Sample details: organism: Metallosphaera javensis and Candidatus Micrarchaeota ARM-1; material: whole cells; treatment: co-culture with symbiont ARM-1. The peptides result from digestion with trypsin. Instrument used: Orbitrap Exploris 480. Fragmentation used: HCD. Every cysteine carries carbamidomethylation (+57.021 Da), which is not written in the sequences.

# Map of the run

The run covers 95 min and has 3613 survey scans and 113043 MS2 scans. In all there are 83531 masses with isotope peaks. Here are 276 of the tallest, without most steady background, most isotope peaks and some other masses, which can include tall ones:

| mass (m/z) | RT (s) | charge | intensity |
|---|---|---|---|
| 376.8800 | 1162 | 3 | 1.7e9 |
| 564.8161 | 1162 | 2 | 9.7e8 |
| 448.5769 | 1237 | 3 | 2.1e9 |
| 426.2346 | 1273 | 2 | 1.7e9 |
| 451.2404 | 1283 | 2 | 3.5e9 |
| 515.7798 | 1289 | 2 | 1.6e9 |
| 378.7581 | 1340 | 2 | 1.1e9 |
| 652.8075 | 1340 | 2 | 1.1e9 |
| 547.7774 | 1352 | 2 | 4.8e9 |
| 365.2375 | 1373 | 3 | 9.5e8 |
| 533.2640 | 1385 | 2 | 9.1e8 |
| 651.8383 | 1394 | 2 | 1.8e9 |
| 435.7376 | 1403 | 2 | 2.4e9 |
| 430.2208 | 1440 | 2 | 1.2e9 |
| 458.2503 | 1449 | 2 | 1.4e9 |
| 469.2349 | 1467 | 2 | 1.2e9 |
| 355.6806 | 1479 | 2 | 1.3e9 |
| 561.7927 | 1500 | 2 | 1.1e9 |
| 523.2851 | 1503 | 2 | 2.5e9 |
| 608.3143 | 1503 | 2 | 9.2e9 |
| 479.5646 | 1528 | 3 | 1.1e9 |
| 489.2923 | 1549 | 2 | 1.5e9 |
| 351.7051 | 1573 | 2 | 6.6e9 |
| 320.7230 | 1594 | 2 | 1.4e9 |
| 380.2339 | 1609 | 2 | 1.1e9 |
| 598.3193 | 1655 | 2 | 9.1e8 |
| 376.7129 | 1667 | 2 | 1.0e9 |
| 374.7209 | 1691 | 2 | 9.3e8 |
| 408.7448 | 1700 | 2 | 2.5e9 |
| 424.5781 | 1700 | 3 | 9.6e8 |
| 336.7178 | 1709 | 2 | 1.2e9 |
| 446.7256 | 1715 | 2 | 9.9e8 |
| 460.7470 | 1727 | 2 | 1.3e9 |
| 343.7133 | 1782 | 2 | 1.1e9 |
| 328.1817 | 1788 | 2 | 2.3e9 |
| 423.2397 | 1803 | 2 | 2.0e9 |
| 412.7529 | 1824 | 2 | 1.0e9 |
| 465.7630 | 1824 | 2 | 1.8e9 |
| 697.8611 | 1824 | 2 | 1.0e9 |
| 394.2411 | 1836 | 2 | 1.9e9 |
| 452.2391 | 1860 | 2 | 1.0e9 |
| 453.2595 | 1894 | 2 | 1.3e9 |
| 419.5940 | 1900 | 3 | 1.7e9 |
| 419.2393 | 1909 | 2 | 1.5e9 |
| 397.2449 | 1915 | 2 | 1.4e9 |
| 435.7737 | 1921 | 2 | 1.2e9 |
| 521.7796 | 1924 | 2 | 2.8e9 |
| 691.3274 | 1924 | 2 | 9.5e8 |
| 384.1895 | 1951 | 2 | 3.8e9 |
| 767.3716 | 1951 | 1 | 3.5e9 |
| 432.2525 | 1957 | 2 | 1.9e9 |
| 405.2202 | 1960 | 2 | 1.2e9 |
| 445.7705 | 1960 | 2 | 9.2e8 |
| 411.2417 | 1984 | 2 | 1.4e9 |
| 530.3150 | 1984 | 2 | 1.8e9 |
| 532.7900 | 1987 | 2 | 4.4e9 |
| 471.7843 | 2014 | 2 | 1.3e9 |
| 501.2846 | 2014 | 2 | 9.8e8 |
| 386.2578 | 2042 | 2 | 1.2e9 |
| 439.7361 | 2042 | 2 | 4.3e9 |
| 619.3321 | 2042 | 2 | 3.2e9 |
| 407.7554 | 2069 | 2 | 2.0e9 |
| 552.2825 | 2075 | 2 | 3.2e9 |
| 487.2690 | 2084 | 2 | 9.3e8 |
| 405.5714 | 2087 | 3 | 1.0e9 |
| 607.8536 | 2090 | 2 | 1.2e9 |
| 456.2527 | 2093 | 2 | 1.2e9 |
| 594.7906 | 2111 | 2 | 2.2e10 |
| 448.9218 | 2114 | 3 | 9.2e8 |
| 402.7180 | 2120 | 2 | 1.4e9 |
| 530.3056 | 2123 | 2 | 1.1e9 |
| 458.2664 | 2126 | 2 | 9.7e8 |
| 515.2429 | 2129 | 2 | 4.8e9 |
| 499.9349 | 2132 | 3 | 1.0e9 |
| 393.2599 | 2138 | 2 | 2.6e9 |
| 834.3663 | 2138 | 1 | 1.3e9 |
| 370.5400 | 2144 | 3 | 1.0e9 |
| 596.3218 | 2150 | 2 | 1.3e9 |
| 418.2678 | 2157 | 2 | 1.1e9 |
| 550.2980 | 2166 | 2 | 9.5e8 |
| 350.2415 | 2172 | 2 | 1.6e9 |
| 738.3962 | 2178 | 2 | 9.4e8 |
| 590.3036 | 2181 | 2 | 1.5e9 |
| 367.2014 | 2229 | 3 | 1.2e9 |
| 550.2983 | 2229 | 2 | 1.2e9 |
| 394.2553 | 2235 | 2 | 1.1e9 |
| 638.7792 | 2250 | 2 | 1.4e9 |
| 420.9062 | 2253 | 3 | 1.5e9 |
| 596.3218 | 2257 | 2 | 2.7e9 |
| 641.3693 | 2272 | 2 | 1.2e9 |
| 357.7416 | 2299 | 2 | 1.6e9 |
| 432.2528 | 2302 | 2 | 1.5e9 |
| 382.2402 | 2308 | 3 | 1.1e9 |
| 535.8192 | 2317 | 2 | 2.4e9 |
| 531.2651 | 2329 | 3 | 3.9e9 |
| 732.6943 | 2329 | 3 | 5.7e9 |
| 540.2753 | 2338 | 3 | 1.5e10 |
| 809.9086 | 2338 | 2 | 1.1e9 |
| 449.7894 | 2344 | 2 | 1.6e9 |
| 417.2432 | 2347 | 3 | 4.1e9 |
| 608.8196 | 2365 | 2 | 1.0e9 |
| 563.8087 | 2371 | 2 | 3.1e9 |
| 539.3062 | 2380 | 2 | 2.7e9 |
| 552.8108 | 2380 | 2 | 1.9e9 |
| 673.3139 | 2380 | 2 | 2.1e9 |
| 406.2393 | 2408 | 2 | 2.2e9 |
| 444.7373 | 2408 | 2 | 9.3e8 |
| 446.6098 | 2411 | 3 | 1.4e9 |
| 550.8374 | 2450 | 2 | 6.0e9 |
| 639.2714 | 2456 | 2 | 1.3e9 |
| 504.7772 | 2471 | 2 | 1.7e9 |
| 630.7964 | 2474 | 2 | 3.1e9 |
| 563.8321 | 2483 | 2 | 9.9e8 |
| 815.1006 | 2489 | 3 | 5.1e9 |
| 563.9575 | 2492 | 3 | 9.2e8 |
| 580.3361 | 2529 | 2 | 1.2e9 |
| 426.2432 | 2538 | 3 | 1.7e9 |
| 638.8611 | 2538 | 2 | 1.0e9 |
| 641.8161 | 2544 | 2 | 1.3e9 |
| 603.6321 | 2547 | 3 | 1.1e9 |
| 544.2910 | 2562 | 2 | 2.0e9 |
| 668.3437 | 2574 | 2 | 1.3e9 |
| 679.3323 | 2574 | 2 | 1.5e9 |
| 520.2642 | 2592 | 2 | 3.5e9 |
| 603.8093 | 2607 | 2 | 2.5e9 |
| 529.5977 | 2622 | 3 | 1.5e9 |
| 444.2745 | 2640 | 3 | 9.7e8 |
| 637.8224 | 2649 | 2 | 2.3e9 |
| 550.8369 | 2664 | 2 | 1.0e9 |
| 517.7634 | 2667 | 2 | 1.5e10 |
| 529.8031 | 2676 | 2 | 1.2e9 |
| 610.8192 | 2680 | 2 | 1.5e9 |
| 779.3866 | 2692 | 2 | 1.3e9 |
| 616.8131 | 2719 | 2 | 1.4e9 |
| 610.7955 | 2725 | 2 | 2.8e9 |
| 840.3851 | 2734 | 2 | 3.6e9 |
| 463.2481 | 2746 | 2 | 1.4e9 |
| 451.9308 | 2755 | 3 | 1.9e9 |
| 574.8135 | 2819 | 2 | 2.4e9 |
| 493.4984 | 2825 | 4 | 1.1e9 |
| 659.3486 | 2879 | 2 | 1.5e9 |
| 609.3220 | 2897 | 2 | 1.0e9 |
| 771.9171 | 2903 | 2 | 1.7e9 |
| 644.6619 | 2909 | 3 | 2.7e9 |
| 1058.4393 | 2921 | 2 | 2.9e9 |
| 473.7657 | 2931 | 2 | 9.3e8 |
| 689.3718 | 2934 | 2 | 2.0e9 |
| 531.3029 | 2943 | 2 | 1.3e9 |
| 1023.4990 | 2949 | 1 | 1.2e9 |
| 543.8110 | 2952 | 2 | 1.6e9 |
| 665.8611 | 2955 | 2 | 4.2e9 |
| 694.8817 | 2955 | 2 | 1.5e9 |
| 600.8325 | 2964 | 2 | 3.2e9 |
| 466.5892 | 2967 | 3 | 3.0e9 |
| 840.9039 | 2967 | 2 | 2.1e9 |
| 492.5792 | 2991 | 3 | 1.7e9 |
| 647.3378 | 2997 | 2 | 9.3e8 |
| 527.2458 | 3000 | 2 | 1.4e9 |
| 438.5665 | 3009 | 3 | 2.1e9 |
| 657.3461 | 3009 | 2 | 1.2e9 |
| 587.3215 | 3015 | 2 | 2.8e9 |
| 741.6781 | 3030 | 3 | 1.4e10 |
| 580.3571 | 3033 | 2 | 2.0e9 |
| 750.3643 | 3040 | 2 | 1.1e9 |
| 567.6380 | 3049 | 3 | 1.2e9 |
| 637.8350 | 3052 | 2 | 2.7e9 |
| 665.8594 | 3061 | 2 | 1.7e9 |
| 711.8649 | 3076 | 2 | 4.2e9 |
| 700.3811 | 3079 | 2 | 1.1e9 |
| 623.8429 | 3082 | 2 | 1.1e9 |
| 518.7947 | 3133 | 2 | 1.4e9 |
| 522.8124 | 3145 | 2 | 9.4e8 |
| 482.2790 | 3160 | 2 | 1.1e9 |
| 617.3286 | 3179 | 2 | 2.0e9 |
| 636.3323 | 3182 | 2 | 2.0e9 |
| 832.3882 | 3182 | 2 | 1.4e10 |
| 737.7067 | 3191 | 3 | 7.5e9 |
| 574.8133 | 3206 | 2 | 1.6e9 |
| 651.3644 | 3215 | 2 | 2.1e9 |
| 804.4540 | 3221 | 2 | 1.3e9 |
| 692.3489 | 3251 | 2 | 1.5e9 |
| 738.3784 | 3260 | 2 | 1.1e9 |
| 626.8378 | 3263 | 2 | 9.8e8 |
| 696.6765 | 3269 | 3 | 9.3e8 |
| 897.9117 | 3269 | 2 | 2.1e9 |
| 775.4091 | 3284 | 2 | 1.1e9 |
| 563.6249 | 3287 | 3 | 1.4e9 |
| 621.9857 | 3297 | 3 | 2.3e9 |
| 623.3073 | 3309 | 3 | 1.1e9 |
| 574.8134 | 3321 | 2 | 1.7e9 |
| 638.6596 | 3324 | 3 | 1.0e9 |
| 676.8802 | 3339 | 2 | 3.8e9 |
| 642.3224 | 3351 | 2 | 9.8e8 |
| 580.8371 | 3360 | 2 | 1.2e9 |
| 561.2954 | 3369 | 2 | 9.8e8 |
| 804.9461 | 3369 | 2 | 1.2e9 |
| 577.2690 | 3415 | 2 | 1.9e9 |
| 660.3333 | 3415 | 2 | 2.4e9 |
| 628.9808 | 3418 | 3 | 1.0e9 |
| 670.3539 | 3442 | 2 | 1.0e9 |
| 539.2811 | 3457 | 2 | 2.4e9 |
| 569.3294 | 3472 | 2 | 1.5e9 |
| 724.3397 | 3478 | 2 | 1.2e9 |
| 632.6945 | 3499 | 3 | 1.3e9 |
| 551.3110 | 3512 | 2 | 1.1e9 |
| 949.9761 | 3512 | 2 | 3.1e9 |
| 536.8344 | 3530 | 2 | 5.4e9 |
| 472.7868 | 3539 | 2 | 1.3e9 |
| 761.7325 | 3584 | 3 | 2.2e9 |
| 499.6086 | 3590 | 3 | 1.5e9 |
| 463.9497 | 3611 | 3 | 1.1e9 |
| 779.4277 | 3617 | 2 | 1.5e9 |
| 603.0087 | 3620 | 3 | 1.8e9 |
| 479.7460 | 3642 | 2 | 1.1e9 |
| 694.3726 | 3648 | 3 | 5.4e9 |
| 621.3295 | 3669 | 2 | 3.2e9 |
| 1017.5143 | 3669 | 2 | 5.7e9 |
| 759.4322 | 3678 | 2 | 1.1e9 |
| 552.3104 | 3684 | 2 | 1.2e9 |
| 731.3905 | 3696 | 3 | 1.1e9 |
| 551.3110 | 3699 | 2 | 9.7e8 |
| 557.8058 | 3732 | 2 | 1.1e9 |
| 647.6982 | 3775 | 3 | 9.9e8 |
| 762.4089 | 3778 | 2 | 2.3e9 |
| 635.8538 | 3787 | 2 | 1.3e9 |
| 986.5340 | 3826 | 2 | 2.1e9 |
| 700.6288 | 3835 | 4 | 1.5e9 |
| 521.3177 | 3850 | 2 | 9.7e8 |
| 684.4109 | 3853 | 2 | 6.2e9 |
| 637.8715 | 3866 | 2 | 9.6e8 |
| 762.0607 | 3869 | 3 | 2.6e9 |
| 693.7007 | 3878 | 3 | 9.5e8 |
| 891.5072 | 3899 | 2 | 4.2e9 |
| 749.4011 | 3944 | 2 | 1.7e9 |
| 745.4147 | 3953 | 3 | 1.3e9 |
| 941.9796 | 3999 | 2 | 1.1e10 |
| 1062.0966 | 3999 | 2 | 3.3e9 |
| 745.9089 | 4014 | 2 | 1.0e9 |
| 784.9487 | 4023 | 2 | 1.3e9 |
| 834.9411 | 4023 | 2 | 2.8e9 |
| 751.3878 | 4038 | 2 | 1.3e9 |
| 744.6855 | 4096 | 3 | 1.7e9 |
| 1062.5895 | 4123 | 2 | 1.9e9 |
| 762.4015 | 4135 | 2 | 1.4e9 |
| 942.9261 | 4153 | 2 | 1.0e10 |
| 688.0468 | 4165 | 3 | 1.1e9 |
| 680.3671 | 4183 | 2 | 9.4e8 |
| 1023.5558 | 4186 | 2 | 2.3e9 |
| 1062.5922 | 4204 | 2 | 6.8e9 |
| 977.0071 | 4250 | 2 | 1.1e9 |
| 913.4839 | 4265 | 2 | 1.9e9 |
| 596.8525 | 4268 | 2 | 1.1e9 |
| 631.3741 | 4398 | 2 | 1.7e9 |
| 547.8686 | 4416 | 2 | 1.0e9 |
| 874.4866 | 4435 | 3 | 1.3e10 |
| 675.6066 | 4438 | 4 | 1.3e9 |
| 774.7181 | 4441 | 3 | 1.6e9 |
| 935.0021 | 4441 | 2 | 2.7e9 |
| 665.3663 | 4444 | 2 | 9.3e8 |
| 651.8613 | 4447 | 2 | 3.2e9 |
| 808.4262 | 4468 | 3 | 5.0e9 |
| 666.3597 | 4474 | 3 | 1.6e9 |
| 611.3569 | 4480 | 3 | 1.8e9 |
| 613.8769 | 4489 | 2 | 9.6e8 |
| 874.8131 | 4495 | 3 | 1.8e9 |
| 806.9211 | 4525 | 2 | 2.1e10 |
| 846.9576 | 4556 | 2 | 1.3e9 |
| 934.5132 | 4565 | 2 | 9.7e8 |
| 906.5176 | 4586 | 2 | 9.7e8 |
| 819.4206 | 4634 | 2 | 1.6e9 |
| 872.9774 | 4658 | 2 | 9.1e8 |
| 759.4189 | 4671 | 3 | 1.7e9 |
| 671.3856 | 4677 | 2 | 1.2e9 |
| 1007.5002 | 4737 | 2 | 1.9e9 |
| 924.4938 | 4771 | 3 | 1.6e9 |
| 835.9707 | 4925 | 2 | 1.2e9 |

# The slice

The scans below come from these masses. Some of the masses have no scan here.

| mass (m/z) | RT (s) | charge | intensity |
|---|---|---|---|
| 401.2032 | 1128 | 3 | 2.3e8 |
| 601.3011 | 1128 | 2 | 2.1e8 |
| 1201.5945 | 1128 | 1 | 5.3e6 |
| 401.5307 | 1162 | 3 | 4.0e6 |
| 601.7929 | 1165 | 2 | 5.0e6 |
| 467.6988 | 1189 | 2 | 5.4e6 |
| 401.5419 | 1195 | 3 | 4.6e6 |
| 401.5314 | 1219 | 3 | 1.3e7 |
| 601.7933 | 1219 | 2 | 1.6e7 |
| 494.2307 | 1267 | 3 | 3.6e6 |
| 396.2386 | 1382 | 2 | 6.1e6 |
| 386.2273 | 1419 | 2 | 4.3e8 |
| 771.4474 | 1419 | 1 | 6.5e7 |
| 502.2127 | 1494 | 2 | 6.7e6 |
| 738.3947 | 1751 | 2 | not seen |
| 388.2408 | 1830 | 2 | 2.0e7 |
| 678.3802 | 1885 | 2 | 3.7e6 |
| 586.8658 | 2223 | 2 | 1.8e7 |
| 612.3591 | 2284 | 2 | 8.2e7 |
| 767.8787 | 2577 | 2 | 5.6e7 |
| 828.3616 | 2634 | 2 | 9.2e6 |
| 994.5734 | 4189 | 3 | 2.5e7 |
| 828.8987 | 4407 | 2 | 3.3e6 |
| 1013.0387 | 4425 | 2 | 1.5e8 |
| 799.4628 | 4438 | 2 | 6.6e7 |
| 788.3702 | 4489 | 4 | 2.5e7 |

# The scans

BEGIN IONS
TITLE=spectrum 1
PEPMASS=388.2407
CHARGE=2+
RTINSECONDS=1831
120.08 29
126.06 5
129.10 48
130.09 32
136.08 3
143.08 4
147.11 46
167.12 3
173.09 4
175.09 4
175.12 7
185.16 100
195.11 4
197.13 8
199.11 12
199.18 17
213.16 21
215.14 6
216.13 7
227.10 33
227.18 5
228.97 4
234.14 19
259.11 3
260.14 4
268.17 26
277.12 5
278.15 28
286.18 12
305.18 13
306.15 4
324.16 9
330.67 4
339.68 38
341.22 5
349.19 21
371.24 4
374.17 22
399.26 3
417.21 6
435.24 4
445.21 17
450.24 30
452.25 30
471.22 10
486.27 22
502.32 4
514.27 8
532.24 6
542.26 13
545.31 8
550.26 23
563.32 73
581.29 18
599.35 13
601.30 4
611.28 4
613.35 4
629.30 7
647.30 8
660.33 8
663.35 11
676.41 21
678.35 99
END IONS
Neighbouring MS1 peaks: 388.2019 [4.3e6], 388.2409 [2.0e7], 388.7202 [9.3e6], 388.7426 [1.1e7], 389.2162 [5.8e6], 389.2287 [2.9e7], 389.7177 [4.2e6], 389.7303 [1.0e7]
Fragment ions:
147.11,y_1 +K
278.15,y_2 +M
349.19,y_3 +A
450.24,y_4 +T
563.32,y_5 +L
676.41,y_6 +I
213.16,b_2 +VI
129.10,y_1-H2O
130.09,y_1-NH3
260.14,y_2-H2O
545.31,y_5-H2O
185.16,a_2
268.17,int LTA-H2O
286.18,int LTA
399.26,int ILTA
417.21,int LTAM
Call: VILTAMK
Probability correct: 99%
Other contenders: none close

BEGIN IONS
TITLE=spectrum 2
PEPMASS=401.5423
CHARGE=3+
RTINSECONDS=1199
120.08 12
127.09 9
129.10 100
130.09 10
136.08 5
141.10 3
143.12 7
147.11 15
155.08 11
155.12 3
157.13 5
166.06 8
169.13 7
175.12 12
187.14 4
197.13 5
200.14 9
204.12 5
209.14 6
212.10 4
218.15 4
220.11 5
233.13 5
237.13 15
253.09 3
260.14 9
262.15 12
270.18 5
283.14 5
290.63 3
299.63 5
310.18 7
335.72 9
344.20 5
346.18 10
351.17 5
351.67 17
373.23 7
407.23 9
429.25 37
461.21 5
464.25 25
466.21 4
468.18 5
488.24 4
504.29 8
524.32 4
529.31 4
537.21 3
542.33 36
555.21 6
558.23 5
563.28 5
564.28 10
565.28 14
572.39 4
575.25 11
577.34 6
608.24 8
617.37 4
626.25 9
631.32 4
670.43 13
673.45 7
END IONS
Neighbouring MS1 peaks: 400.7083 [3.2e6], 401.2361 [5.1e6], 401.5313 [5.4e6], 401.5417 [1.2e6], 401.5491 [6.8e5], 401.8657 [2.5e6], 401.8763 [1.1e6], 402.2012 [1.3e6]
Fragment ions:
147.11,y_1 +K
310.18,y_2 +Y
407.23,y_3 +P
204.12,y_3^2+
464.25,y_4 +G
577.34,y_5 +L
468.18,b_4
555.21,b_5 +S
626.25,b_6 +A
129.10,y_1-H2O
130.09,y_1-NH3
537.21,b_5-H2O
608.24,b_6-H2O
136.08,imm(Y)
Call: SQHN(deam)SALGPYK
Probability correct: 70%
Other contenders: SQ(deam)HNSALGPYK, probability 15%

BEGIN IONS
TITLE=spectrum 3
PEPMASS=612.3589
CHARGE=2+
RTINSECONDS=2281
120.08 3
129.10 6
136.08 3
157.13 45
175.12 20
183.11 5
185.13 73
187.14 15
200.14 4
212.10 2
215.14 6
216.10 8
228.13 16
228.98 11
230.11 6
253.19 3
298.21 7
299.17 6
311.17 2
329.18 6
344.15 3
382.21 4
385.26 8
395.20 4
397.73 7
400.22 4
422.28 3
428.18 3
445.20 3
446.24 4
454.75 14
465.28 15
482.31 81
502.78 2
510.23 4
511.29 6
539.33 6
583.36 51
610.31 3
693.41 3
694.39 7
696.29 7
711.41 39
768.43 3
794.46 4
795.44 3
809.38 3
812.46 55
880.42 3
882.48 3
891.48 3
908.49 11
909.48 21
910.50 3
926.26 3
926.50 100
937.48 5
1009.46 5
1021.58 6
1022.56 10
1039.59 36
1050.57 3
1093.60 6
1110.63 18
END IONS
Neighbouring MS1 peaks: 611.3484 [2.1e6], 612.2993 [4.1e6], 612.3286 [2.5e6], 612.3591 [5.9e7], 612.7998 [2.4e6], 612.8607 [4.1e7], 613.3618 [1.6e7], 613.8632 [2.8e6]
Fragment ions:
175.12,y_1 +R
385.26,y_3 +PI
482.31,y_4 +P
583.36,y_5 +T
711.41,y_6 +Q
812.46,y_7 +T
926.50,y_8 +N
1039.59,y_9 +I
1110.63,y_10 +A
185.13,b_2 +IA
298.21,b_3 +I
465.28,y_4-NH3
693.41,y_6-H2O
694.39,y_6-NH3
794.46,y_7-H2O
795.44,y_7-NH3
397.73,y_7-H2O^2+
908.49,y_8-H2O
909.48,y_8-NH3
454.75,y_8-H2O^2+
1021.58,y_9-H2O
1022.56,y_9-NH3
511.29,y_9-H2O^2+
1093.60,y_10-NH3
157.13,a_2
200.14,int IN-CO
212.10,int TQ-H2O
216.10,int NT
228.13,int IN
230.11,int TQ
299.17,int AIN
311.17,int INT-H2O
329.18,int INT
400.22,int AINT
445.20,int NTQT
Call: IAINTQTPPIR
Probability correct: 99%
Other contenders: none close

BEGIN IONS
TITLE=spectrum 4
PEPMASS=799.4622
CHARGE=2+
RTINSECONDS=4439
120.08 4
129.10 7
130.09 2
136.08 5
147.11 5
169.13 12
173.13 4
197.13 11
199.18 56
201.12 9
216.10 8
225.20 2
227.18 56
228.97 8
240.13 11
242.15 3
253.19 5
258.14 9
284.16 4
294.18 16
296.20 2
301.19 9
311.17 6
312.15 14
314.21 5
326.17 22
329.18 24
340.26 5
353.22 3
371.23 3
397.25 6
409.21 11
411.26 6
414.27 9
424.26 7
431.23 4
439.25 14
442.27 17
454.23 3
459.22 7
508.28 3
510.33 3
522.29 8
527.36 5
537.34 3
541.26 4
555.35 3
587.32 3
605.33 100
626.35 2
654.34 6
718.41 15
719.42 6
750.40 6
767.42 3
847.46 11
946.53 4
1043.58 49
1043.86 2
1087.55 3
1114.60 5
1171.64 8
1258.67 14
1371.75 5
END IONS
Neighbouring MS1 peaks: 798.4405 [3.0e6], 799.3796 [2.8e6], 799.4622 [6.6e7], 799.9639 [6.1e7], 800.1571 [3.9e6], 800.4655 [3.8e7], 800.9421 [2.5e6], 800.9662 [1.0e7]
Fragment ions:
147.11,y_1 +K
294.18,y_2 +F
409.21,y_3 +D
508.28,y_4 +V
605.33,y_5 +P
718.41,y_6 +I
847.46,y_7 +E
946.53,y_8 +V
1043.58,y_9 +P
522.29,y_9^2+
1114.60,y_10 +A
1171.64,y_11 +G
1258.67,y_12 +S
1371.75,y_13 +L
227.18,b_2 +LL
340.26,b_3 +L
555.35,b_6 +SGA
129.10,y_1-H2O
130.09,y_1-NH3
587.32,y_5-H2O
537.34,b_6-H2O
199.18,a_2
527.36,a_6
169.13,int PV-CO
173.13,int LS-CO
197.13,int PV
201.12,int LS
216.10,int SGA
240.13,int LSG-H2O
258.14,int LSG
296.20,int LLS-H2O
312.15,int PVD
314.21,int LLS
326.17,int PVE
329.18,int LSGA
371.23,int LLSG
439.25,int PVEI
459.22,int PVDF
120.08,imm(F)
Call: LLLSGAPVEIPVDFK
Probability correct: 99%
Other contenders: none close

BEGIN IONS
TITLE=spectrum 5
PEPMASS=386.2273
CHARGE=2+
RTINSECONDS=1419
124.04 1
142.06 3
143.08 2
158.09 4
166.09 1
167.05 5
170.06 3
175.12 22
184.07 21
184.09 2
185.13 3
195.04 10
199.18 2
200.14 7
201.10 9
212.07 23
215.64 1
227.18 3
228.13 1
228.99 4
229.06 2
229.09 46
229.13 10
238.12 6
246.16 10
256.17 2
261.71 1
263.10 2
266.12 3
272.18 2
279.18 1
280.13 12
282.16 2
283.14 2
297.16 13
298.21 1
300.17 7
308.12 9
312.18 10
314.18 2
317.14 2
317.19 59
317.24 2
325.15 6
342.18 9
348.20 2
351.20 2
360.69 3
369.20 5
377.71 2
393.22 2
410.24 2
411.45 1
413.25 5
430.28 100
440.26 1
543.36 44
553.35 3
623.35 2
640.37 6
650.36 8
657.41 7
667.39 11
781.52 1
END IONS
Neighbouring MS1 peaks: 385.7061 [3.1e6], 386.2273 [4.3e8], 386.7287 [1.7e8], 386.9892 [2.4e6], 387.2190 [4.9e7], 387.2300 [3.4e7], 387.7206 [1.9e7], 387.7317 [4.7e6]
Fragment ions:
175.12,y_1 +R
246.16,y_2 +A
317.19,y_3 +A
430.28,y_4 +L
215.64,y_4^2+
543.36,y_5 +I
272.18,y_5^2+
657.41,y_6 +N
229.09,b_2 +NN
342.18,b_3 +I
158.09,y_1-NH3
229.13,y_2-NH3
300.17,y_3-NH3
413.25,y_4-NH3
640.37,y_6-NH3
212.07,b_2-NH3
325.15,b_3-NH3
201.10,a_2
314.18,a_3
377.71,parent-NH3^2+
143.08,int AA
185.13,int LA
199.18,int IL-CO
200.14,int NI-CO
227.18,int IL
228.13,int NI
256.17,int LAA
298.21,int ILA
Call: NNILAAR
Probability correct: 99%
Other contenders: none close

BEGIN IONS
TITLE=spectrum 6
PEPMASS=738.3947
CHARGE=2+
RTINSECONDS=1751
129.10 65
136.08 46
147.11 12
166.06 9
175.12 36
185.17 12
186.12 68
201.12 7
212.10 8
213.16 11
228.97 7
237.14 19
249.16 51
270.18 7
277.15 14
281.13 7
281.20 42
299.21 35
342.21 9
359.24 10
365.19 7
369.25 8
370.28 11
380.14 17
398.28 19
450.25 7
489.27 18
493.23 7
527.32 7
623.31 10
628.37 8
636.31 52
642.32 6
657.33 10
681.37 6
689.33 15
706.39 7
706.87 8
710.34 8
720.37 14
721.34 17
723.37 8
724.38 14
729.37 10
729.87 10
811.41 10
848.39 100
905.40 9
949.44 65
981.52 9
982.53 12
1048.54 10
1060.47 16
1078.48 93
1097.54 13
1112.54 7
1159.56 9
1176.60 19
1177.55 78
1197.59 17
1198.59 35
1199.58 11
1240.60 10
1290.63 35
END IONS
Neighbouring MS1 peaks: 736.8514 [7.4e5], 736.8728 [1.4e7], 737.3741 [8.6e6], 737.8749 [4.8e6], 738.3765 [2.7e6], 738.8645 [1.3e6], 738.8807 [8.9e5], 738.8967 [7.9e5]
Fragment ions:
175.12,y_1 +R
450.25,y_3 +FQ
636.31,y_5 +GE
848.39,y_7 +PD
186.12,b_2 +GK
299.21,b_3 +L
398.28,b_4 +V
527.32,b_5 +E
281.20,b_3-H2O
370.28,a_4
Call: GKLVEVPDGEFQR isolated at M+2
Probability correct: 99%
Other contenders: none close

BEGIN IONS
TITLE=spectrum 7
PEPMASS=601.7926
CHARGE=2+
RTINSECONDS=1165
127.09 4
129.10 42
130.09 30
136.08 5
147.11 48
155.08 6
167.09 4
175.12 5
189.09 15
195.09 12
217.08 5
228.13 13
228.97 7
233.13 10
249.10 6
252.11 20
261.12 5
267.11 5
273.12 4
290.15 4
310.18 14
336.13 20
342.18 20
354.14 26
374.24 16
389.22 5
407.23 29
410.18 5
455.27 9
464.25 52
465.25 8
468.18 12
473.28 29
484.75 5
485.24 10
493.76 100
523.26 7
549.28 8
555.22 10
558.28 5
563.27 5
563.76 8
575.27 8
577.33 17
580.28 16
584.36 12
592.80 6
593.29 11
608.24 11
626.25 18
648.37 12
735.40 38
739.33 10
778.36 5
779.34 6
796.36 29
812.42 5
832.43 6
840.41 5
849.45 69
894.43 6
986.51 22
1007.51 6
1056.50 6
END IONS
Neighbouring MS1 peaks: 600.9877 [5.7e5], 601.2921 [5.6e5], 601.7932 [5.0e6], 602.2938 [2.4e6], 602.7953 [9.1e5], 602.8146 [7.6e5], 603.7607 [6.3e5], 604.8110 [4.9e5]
Fragment ions:
147.11,y_1 +K
310.18,y_2 +Y
407.23,y_3 +P
464.25,y_4 +G
577.33,y_5 +L
648.37,y_6 +A
735.40,y_7 +S
849.45,y_8 +N
986.51,y_9 +H
493.76,y_9^2+
217.08,b_2 +SQ(deam)
354.14,b_3 +H
468.18,b_4 +N
555.22,b_5 +S
626.25,b_6 +A
739.33,b_7 +L
796.36,b_8 +G
129.10,y_1-H2O
130.09,y_1-NH3
389.22,y_3-H2O
832.43,y_8-NH3
484.75,y_9-H2O^2+
485.24,y_9-NH3^2+
336.13,b_3-H2O
608.24,b_6-H2O
189.09,a_2
593.29,parent-NH3^2+
127.09,int GP-CO
155.08,int GP
233.13,int PY-CO
252.11,int HN
261.12,int PY
267.11,int Q(deam)H
273.12,int NSA
410.18,int HNSA
136.08,imm(Y)
Call: SQ(deam)HNSALGPYK
Probability correct: 98%
Other contenders: none close

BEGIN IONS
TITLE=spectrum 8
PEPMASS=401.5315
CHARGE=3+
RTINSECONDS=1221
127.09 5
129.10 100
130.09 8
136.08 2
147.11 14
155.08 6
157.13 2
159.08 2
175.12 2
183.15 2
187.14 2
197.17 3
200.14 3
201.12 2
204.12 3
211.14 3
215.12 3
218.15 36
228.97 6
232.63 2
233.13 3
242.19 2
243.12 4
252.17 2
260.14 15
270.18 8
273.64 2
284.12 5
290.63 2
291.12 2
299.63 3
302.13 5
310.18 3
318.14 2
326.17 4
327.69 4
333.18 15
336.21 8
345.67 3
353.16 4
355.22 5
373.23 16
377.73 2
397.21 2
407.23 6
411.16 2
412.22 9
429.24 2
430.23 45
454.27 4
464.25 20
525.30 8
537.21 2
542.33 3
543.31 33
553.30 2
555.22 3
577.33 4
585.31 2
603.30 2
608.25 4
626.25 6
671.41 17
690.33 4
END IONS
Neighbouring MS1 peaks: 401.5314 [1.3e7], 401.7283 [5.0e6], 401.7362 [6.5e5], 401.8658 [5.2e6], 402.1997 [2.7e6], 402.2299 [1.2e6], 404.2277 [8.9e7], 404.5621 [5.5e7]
Same neutral mass as scan 7, in a different charge state. A modification may sit on another residue here, which would move the fragments between the two sites. Shared peaks include scan 7's b_5, b_6, y_1, y_2, y_3, y_4 and y_5.
Fragment ions:
147.11,y_1 +K
310.18,y_2 +Y
407.23,y_3 +P
204.12,y_3^2+
464.25,y_4 +G
232.63,y_4^2+
577.33,y_5 +L
353.16,b_3 +SQH
555.22,b_5 +N(deam)S
626.25,b_6 +A
129.10,y_1-H2O
130.09,y_1-NH3
537.21,b_5-H2O
608.25,b_6-H2O
136.08,imm(Y)
Call: SQHN(deam)SALGPYK
Probability correct: 90%
Other contenders: SQ(deam)HNSALGPYK, probability 5%
Same sequence; the site is what is uncertain.

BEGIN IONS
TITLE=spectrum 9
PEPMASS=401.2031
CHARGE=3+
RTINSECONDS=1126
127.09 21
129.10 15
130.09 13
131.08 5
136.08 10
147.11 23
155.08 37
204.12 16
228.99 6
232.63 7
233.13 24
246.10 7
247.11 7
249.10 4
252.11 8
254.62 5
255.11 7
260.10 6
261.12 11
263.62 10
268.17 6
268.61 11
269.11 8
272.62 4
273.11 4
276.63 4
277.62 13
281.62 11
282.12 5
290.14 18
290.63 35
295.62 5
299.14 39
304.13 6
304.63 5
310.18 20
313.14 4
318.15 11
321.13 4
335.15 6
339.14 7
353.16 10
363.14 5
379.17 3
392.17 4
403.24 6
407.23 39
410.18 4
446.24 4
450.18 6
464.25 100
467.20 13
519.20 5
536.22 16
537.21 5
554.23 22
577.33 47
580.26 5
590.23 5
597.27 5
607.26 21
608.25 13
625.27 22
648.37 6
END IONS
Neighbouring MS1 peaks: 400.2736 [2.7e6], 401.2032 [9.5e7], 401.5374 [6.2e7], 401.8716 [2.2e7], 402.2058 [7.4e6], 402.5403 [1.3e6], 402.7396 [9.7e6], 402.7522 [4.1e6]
Relative to scan 7, this peptide measures about 0.98 Da lighter. Shared peaks include that scan's y_1, y_2, y_3, y_4, y_5 and y_6. Moved by the same mass: that scan's b_3 to 353.16, b_4 to 467.20, b_5 to 554.23, b_6 to 625.27.
Fragment ions:
147.11,y_1 +K
310.18,y_2 +Y
407.23,y_3 +P
204.12,y_3^2+
464.25,y_4 +G
232.63,y_4^2+
577.33,y_5 +L
648.37,y_6 +A
353.16,b_3 +SQH
467.20,b_4 +N
554.23,b_5 +S
277.62,b_5^2+
625.27,b_6 +A
313.14,b_6^2+
129.10,y_1-H2O
130.09,y_1-NH3
446.24,y_4-H2O
335.15,b_3-H2O
450.18,b_4-NH3
536.22,b_5-H2O
268.61,b_5-H2O^2+
269.11,b_5-NH3^2+
607.26,b_6-H2O
304.13,b_6-H2O^2+
304.63,b_6-NH3^2+
597.27,a_6
127.09,int GP-CO
155.08,int GP
233.13,int PY-CO
252.11,int HN
261.12,int PY
268.17,int LGP
318.15,int GPY
321.13,int HNS-H2O
339.14,int HNS
410.18,int HNSA
136.08,imm(Y)
Call: SQHNSALGPYK
Probability correct: 99%
Other contenders: none close

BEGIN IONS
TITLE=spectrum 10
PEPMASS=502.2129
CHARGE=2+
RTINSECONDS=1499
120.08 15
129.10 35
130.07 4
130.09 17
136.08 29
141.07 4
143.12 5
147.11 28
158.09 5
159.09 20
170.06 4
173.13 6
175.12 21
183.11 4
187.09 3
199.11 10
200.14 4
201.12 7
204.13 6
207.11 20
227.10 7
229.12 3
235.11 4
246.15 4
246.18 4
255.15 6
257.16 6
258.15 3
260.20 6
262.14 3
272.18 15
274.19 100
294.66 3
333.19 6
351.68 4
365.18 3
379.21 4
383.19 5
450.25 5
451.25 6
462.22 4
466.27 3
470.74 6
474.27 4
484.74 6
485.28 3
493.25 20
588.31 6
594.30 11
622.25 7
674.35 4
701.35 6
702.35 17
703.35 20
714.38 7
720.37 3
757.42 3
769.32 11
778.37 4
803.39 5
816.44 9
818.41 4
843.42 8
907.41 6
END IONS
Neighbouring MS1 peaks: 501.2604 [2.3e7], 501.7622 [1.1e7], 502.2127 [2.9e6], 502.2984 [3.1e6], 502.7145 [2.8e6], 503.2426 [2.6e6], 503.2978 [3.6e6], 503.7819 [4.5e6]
Fragment ions:
147.11,y_1 +K
262.14,y_2 +D
462.22,y_4 +EA
622.25,y_5 +C
769.32,y_6 +F
235.11,b_2 +AY
129.10,y_1-H2O
130.09,y_1-NH3
207.11,a_2
120.08,imm(F)
136.08,imm(Y)
Call: AYFCEADK
Probability correct: 95%
Other contenders: none close

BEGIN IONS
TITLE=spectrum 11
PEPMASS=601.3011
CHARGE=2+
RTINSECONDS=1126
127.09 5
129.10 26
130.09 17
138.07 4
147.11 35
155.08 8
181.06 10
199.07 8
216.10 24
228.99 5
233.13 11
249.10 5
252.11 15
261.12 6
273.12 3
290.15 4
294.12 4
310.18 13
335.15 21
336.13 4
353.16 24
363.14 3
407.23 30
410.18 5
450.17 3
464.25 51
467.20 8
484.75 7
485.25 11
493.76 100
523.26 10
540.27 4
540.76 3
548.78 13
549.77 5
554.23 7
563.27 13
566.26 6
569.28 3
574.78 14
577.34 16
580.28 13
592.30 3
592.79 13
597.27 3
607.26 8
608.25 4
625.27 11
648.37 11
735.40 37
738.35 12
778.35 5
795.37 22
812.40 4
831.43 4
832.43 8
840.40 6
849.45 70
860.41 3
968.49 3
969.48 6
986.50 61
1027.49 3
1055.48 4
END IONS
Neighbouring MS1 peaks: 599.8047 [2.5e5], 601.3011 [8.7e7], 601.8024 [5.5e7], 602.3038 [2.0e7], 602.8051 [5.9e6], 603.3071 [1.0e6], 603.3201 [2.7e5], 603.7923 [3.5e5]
The same neutral mass as scan 9, at another charge and at about the same time. The peaks in common include that scan's b_5, b_6, y_1, y_2, y_3, y_4, y_5 and y_6.
Fragment ions:
147.11,y_1 +K
310.18,y_2 +Y
407.23,y_3 +P
464.25,y_4 +G
577.34,y_5 +L
648.37,y_6 +A
735.40,y_7 +S
849.45,y_8 +N
986.50,y_9 +H
493.76,y_9^2+
216.10,b_2 +SQ
353.16,b_3 +H
467.20,b_4 +N
554.23,b_5 +S
625.27,b_6 +A
738.35,b_7 +L
795.37,b_8 +G
1055.48,b_10 +PY
129.10,y_1-H2O
130.09,y_1-NH3
831.43,y_8-H2O
832.43,y_8-NH3
968.49,y_9-H2O
969.48,y_9-NH3
484.75,y_9-H2O^2+
485.25,y_9-NH3^2+
548.78,y_10-H2O^2+
199.07,b_2-NH3
335.15,b_3-H2O
336.13,b_3-NH3
450.17,b_4-NH3
607.26,b_6-H2O
608.25,b_6-NH3
778.35,b_8-NH3
597.27,a_6
1027.49,a_10
592.30,parent-H2O^2+
592.79,parent-NH3^2+
127.09,int GP-CO
155.08,int GP
233.13,int PY-CO
252.11,int HN
261.12,int PY
273.12,int NSA
410.18,int HNSA
Call: SQHNSALGPYK
Probability correct: 99%
Other contenders: none close

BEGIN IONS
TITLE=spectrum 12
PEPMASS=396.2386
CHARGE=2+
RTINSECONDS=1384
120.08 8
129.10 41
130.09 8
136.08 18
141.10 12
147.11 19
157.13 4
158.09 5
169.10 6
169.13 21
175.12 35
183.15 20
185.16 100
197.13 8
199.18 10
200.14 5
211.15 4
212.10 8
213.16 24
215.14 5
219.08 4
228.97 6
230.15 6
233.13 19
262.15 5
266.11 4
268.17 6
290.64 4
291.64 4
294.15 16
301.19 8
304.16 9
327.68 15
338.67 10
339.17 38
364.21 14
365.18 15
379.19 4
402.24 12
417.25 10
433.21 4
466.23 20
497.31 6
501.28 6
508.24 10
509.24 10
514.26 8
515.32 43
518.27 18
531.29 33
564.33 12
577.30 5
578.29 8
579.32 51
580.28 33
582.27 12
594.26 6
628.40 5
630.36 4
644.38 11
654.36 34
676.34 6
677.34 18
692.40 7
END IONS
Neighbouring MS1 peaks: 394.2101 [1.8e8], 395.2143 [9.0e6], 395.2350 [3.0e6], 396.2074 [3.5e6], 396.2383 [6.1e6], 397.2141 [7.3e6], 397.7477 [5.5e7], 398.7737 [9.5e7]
Against scan 1, this peptide measures about 16.00 Da heavier. Shared peaks include scan 1's b_2 and y_1. Moved by the same mass: that scan's y_2 to 294.15, y_3 to 365.18, y_4 to 466.23, y_5 to 579.32, y_6 to 692.40.
Fragment ions:
147.11,y_1 +K
294.15,y_2 +M(ox)
365.18,y_3 +A
466.23,y_4 +T
579.32,y_5 +L
692.40,y_6 +I
213.16,b_2 +VI
129.10,y_1-H2O
130.09,y_1-NH3
230.15,y_2-CH4SO
301.19,y_3-CH4SO
402.24,y_4-CH4SO
515.32,y_5-CH4SO
628.40,y_6-CH4SO
185.16,a_2
433.21,int LTAM(ox)
Call: VILTAM(ox)K
Probability correct: 99%
Other contenders: none close

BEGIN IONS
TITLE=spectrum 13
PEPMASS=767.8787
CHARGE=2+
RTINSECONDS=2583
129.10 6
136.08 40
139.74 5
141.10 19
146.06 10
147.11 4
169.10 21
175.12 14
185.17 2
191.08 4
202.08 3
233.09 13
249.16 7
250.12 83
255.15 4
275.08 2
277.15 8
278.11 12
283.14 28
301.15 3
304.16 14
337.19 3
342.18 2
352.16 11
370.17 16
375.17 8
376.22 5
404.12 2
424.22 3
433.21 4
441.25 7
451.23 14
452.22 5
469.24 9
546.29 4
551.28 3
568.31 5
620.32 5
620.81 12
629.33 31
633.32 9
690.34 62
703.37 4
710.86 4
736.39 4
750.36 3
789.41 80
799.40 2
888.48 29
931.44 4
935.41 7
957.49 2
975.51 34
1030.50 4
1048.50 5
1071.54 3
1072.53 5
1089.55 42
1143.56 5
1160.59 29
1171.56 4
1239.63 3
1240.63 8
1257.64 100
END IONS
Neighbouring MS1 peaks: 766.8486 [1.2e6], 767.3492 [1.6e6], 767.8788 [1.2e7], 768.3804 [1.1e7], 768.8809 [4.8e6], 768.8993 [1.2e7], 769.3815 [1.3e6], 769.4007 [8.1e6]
Fragment ions:
175.12,y_1 +R
304.16,y_2 +E
433.21,y_3 +E
546.29,y_4 +L
633.32,y_5 +S
690.34,y_6 +G
789.41,y_7 +V
888.48,y_8 +V
975.51,y_9 +S
1089.55,y_10 +N
1160.59,y_11 +A
1257.64,y_12 +P
629.33,y_12^2+
710.86,y_13^2+ +Y
278.11,b_2 +NY
375.17,b_3 +P
957.49,y_9-H2O
1071.54,y_10-H2O
1072.53,y_10-NH3
1143.56,y_11-NH3
1239.63,y_12-H2O
1240.63,y_12-NH3
620.32,y_12-H2O^2+
620.81,y_12-NH3^2+
250.12,a_2
141.10,int PA-CO
169.10,int PA
202.08,int NS
283.14,int PAN
301.15,int NSV
370.17,int PANS
469.24,int PANSV
568.31,int PANSVV
136.08,imm(Y)
Call: NYPANSVVGSLEER
Probability correct: 99%
Other contenders: none close

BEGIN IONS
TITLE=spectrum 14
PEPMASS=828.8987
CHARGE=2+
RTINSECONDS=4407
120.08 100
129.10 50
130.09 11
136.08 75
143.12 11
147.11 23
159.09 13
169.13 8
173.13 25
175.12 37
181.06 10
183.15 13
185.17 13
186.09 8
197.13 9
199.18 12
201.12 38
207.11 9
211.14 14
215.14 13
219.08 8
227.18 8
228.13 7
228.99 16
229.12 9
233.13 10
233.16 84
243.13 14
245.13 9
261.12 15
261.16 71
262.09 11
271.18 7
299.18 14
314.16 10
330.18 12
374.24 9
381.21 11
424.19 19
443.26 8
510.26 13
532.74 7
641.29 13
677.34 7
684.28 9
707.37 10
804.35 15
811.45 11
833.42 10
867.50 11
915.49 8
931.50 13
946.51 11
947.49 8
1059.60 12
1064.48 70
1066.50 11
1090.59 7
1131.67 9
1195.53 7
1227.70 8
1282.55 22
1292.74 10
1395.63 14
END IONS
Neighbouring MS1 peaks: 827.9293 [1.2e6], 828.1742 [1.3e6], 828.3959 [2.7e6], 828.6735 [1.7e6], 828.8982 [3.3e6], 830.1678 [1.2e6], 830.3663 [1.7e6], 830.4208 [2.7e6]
Fragment ions:
147.11,y_1 +K
381.21,y_3 +SF
510.26,y_4 +E
641.29,y_5 +M
804.35,y_6 +Y
1064.48,y_8 +PY
532.74,y_8^2+
1195.53,y_9 +M
1282.55,y_10 +S
1395.63,y_11 +L
261.16,b_2 +IF
374.24,b_3 +L
129.10,y_1-H2O
130.09,y_1-NH3
443.26,b_4-H2O
233.16,a_2
173.13,int LS-CO
201.12,int LS
219.08,int SM
233.13,int PY-CO
261.12,int PY
424.19,int PYY
120.08,imm(F)
136.08,imm(Y)
Call: IFLSMPYYMESFK isolated at M+1
Probability correct: 99%
Other contenders: none close

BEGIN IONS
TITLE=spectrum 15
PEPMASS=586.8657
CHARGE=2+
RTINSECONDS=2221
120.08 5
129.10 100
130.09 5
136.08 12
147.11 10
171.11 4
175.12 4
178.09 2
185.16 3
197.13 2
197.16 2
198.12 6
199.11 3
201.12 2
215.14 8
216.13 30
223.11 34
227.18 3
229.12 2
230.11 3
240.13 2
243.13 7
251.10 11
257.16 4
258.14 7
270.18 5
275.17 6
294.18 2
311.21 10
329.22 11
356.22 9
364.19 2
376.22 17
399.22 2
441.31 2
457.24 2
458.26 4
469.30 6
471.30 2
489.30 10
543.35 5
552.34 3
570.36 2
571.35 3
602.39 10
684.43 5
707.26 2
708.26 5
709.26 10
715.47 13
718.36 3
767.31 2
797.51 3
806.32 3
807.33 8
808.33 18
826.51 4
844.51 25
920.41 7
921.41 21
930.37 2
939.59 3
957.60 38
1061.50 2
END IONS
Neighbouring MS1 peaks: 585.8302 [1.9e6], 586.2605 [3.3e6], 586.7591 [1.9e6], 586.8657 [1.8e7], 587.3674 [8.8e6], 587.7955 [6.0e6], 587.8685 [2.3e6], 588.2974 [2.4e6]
Fragment ions:
147.11,y_1 +K
275.17,y_2 +Q
376.22,y_3 +T
489.30,y_4 +L
602.39,y_5 +L
715.47,y_6 +L
844.51,y_7 +E
957.60,y_8 +L
543.35,y_9^2+ +K
216.13,b_2 +SK
329.22,b_3 +L
458.26,b_4 +E
571.35,b_5 +L
684.43,b_6 +L
797.51,b_7 +L
129.10,y_1-H2O
130.09,y_1-NH3
257.16,y_2-H2O
258.14,y_2-NH3
471.30,y_4-H2O
826.51,y_7-H2O
939.59,y_8-H2O
198.12,b_2-H2O
199.11,b_2-NH3
311.21,b_3-H2O
197.13,int LT-H2O
215.14,int LT
227.18,int LL
230.11,int TQ
243.13,int LE
356.22,int LEL
469.30,int LELL
Call: SKLELLLTQK
Probability correct: 99%
Other contenders: none close

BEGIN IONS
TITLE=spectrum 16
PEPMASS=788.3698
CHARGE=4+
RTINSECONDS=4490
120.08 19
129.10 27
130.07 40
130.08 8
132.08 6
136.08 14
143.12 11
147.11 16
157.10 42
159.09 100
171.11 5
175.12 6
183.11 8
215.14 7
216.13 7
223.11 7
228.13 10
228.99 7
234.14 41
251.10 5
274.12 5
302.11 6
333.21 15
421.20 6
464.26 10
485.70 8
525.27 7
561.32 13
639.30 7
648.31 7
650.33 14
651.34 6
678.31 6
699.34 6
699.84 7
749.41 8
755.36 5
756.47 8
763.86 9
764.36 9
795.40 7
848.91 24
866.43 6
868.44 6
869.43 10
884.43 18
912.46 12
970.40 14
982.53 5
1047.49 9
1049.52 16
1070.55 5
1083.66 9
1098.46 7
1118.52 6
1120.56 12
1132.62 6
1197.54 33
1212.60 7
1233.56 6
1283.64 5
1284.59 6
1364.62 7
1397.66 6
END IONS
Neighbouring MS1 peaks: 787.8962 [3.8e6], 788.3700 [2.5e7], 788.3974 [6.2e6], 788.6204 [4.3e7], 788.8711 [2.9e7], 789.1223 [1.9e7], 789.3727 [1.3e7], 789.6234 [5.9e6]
Fragment ions:
147.11,y_1 +K
234.14,y_2 +S
333.21,y_3 +V
464.26,y_4 +M
650.33,y_5 +W
749.41,y_6 +V
912.46,y_7 +Y
1049.52,y_8 +H
525.27,y_8^2+
1120.56,y_9 +A
1283.64,y_10 +Y
1397.66,y_11 +N
699.34,y_11^2+
763.86,y_12^2+ +E
848.91,y_14^2+ +GL
884.43,y_15^2+ +A
157.10,b_2 +VG
228.13,b_3 +A
795.40,b_7
866.43,b_8 +A
1197.54,b_11 +SED
130.08,y_1-NH3
216.13,y_2-H2O
129.10,a_2
143.12,int GL-CO
171.11,int GL
274.12,int DW-CO
302.11,int DW
421.20,int PWH
639.30,int PWHFA
120.08,imm(F)
136.08,imm(Y)
159.09,imm(W)
699.84,y_11^2+ M+1
764.36,y_12^2+ M+1
Call: VGAPWHFASEDWAGLENYAHYVWMVSK
Probability correct: 99%
Other contenders: none close

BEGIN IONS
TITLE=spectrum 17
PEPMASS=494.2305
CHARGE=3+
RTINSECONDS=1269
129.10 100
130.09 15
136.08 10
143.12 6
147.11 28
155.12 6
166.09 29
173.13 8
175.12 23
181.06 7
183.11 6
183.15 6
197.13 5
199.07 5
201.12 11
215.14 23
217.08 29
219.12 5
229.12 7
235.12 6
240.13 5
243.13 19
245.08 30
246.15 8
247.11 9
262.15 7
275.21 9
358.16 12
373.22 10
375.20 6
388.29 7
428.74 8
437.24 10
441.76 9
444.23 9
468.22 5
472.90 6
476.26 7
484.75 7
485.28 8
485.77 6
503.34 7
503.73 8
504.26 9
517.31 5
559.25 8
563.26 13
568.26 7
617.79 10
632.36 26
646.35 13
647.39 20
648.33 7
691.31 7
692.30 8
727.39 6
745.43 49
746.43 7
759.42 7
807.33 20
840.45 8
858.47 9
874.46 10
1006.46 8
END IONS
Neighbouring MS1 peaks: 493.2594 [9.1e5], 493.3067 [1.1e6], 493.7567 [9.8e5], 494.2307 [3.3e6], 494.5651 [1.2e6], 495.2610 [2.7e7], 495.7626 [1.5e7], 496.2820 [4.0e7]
Fragment ions: -
Call: no reliable match

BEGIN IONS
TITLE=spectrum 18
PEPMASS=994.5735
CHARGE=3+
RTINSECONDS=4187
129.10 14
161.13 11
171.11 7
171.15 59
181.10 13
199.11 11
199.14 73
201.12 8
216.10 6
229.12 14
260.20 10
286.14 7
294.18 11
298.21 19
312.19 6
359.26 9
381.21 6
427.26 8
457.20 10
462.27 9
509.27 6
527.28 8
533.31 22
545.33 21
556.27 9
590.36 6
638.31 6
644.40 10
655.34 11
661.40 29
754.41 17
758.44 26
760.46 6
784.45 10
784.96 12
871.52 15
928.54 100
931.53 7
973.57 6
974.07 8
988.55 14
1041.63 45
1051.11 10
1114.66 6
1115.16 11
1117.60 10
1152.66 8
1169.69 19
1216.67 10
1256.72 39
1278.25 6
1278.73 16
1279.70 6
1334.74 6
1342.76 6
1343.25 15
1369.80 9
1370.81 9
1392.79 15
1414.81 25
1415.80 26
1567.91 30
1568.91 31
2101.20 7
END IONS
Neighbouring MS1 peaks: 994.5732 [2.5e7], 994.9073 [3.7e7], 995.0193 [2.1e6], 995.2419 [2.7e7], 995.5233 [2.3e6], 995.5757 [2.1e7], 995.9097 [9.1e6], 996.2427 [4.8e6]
Fragment ions: -
Call: unknown

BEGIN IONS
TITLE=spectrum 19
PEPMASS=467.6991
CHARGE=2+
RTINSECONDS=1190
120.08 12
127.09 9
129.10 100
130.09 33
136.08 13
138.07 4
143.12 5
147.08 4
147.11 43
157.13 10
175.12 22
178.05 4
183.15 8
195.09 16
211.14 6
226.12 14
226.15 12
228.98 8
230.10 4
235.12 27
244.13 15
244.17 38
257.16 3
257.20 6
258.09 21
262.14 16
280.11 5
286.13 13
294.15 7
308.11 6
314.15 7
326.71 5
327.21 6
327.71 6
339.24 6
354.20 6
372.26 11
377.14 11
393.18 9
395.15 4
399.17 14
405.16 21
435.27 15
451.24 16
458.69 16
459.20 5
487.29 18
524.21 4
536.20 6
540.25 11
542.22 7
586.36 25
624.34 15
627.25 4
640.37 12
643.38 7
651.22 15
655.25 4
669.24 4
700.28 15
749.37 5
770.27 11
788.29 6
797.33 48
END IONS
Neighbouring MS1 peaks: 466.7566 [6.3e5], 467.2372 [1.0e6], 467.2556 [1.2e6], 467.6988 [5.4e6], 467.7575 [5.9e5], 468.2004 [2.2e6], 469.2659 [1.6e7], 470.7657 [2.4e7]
Fragment ions:
147.11,y_1 +K
262.14,y_2 +D
393.18,y_3 +M
540.25,y_4 +F
700.28,y_5 +C
797.33,y_6 +P
399.17,y_6^2+
235.12,b_2 +HP
395.15,b_3 +C
542.22,b_4 +F
129.10,y_1-H2O
130.09,y_1-NH3
244.13,y_2-H2O
377.14,b_3-H2O
524.21,b_4-H2O
655.25,b_5-H2O
770.27,b_6-H2O
458.69,parent-H2O^2+
405.16,int PCF
536.20,int PCFM
651.22,int PCFMD
120.08,imm(F)
Call: HPCFMDK
Probability correct: 99%
Other contenders: none close

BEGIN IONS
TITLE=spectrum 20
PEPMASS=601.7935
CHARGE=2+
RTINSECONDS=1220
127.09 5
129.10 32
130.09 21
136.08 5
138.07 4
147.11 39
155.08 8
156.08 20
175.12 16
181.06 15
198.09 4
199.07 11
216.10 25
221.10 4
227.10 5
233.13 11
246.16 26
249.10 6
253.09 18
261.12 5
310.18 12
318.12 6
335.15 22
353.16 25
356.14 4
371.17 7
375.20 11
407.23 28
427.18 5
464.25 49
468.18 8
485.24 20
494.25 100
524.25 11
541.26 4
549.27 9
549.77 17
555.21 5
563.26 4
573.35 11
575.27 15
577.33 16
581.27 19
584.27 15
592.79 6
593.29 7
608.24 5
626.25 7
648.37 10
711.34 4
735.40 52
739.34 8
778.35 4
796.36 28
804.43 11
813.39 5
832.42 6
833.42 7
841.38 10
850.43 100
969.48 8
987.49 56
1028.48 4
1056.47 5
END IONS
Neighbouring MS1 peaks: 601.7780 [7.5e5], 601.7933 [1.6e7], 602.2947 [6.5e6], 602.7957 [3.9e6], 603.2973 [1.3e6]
The same neutral mass as scan 8, at another charge and at about the same time. The peaks in common include that scan's b_3, b_6, y_1, y_2, y_3, y_4 and y_5.
Fragment ions:
147.11,y_1 +K
310.18,y_2 +Y
407.23,y_3 +P
464.25,y_4 +G
577.33,y_5 +L
648.37,y_6 +A
735.40,y_7 +S
850.43,y_8 +N(deam)
987.49,y_9 +H
494.25,y_9^2+
216.10,b_2 +SQ
353.16,b_3 +H
468.18,b_4 +N(deam)
626.25,b_6 +SA
739.34,b_7 +L
796.36,b_8 +G
1056.47,b_10 +PY
129.10,y_1-H2O
130.09,y_1-NH3
832.42,y_8-H2O
969.48,y_9-H2O
485.24,y_9-H2O^2+
549.27,y_10-H2O^2+
549.77,y_10-NH3^2+
198.09,b_2-H2O
199.07,b_2-NH3
335.15,b_3-H2O
608.24,b_6-H2O
778.35,b_8-H2O
711.34,a_7
1028.48,a_10
592.79,parent-H2O^2+
593.29,parent-NH3^2+
127.09,int GP-CO
155.08,int GP
233.13,int PY-CO
253.09,int HN(deam)
261.12,int PY
136.08,imm(Y)
Call: SQHN(deam)SALGPYK
Probability correct: 99%
Other contenders: none close

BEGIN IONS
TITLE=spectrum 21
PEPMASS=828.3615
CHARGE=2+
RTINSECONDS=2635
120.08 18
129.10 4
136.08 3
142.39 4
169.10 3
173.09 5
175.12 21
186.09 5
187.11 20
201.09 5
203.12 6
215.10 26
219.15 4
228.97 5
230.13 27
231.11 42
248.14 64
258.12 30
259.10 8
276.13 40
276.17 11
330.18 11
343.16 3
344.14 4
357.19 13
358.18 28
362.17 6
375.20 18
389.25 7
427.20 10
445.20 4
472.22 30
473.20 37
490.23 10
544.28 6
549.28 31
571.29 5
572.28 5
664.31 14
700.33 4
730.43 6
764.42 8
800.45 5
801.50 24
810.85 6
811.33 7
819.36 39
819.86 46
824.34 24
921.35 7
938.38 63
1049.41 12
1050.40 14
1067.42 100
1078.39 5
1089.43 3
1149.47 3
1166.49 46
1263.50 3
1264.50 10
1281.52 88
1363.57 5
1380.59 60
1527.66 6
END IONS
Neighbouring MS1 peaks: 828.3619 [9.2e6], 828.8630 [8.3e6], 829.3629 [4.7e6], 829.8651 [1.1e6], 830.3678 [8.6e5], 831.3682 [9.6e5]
Fragment ions:
175.12,y_1 +R
276.17,y_2 +T
389.25,y_3 +L
549.28,y_4 +C
664.31,y_5 +D
824.34,y_6 +C
938.38,y_7 +N
1067.42,y_8 +E
1166.49,y_9 +V
1281.52,y_10 +D
1380.59,y_11 +V
1527.66,y_12 +F
276.13,b_2 +QF
375.20,b_3 +V
490.23,b_4 +D
921.35,y_7-NH3
1049.41,y_8-H2O
1050.40,y_8-NH3
1149.47,y_9-NH3
1264.50,y_10-NH3
1363.57,y_11-NH3
258.12,b_2-H2O
259.10,b_2-NH3
357.19,b_3-H2O
358.18,b_3-NH3
472.22,b_4-H2O
473.20,b_4-NH3
571.29,b_5-H2O
572.28,b_5-NH3
700.33,b_6-H2O
1089.43,b_9-H2O
248.14,a_2
819.36,parent-H2O^2+
187.11,int VD-CO
215.10,int VD
343.16,int VEN
362.17,int FVD
120.08,imm(F)
819.86,parent-H2O^2+ M+1
Call: QFVDVENCDCLTR
Probability correct: 99%
Other contenders: none close

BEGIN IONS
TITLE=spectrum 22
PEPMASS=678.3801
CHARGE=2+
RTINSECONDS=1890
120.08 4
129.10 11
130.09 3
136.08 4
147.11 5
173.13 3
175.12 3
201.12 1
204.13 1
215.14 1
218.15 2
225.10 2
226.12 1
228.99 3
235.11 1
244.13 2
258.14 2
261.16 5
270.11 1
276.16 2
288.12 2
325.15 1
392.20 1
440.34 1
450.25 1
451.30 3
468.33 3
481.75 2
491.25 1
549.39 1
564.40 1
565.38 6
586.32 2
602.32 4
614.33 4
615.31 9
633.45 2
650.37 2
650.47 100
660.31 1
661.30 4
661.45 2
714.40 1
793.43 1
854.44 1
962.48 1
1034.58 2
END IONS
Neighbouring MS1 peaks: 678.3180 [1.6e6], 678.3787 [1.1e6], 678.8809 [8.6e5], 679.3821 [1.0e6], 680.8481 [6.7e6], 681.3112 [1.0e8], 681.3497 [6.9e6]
Fragment ions:
147.11,y_1 +K
276.16,y_2 +E
714.40,y_6
614.33,y_11^2+
854.44,b_8
129.10,y_1-H2O
130.09,y_1-NH3
258.14,y_2-H2O
Call: KTQGLNPDILEK
Probability correct: 90%
Other contenders: none close

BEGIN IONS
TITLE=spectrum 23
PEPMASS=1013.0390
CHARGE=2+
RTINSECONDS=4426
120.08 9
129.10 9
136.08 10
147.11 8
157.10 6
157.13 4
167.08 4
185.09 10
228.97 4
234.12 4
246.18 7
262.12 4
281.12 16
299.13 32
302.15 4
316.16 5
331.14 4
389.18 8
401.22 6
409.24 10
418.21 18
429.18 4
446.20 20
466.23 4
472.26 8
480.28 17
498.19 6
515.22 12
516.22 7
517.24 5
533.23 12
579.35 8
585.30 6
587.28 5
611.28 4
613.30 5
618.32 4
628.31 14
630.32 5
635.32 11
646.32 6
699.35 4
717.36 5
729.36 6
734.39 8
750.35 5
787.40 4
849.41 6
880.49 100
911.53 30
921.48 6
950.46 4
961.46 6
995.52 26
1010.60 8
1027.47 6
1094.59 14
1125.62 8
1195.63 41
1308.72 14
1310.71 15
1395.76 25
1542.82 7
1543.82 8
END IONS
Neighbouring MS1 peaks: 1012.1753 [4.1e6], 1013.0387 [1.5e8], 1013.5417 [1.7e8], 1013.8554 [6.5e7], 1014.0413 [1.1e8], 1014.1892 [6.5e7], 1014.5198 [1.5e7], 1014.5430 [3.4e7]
Fragment ions:
147.11,y_1 +K
246.18,y_2 +V
409.24,y_3 +Y
480.28,y_4 +A
579.35,y_5 +V
880.49,y_8 +PGF
995.52,y_9 +D
1094.59,y_10 +V
1195.63,y_11 +T
1308.72,y_12 +I
1395.76,y_13 +S
1542.82,y_14 +F
630.32,b_6
717.36,b_7 +S
129.10,y_1-H2O
466.23,b_5-NH3
613.30,b_6-NH3
699.35,b_7-H2O
157.13,a_2
157.10,int PS-CO
167.08,int PS-H2O
185.09,int PS
234.12,int NF-CO
262.12,int NF
281.12,int PSN-H2O
299.13,int PSN
302.15,int PGF
446.20,int PSNF
472.26,int PGFVA
533.23,int PSNFS
635.32,int PGFVAY
646.32,int PSNFSI
120.08,imm(F)
136.08,imm(Y)
1543.82,y_14 M+1
Call: LAPSNFSITVDPGFVAYVK
Probability correct: 99%
Other contenders: none close

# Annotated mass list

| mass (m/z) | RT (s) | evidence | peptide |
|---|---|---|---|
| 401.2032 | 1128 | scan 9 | SQHNSALGPYK |
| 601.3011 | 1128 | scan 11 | SQHNSALGPYK |
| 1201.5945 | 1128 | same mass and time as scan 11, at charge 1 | SQHNSALGPYK |
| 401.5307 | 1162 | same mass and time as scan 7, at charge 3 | SQ(deam)HNSALGPYK |
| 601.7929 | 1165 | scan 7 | SQ(deam)HNSALGPYK |
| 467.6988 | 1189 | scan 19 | HPCFMDK |
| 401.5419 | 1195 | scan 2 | SQHN(deam)SALGPYK (uncertain) |
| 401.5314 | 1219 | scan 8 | SQHN(deam)SALGPYK (site uncertain) |
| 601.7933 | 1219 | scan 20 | SQHN(deam)SALGPYK |
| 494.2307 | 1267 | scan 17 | unknown |
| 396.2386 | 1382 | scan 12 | VILTAM(ox)K |
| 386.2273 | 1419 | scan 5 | NNILAAR |
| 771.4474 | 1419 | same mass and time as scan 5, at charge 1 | NNILAAR |
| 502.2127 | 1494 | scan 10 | AYFCEADK |
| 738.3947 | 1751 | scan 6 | GKLVEVPDGEFQR isolated at M+2 |
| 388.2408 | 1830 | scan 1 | VILTAMK |
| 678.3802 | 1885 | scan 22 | KTQGLNPDILEK |
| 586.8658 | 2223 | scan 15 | SKLELLLTQK |
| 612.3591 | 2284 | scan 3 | IAINTQTPPIR |
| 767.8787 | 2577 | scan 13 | NYPANSVVGSLEER |
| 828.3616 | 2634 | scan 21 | QFVDVENCDCLTR |
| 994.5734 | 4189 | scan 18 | unknown |
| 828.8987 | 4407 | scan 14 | IFLSMPYYMESFK isolated at M+1 |
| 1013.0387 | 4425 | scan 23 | LAPSNFSITVDPGFVAYVK |
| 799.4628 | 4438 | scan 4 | LLLSGAPVEIPVDFK |
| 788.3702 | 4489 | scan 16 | VGAPWHFASEDWAGLENYAHYVWMVSK |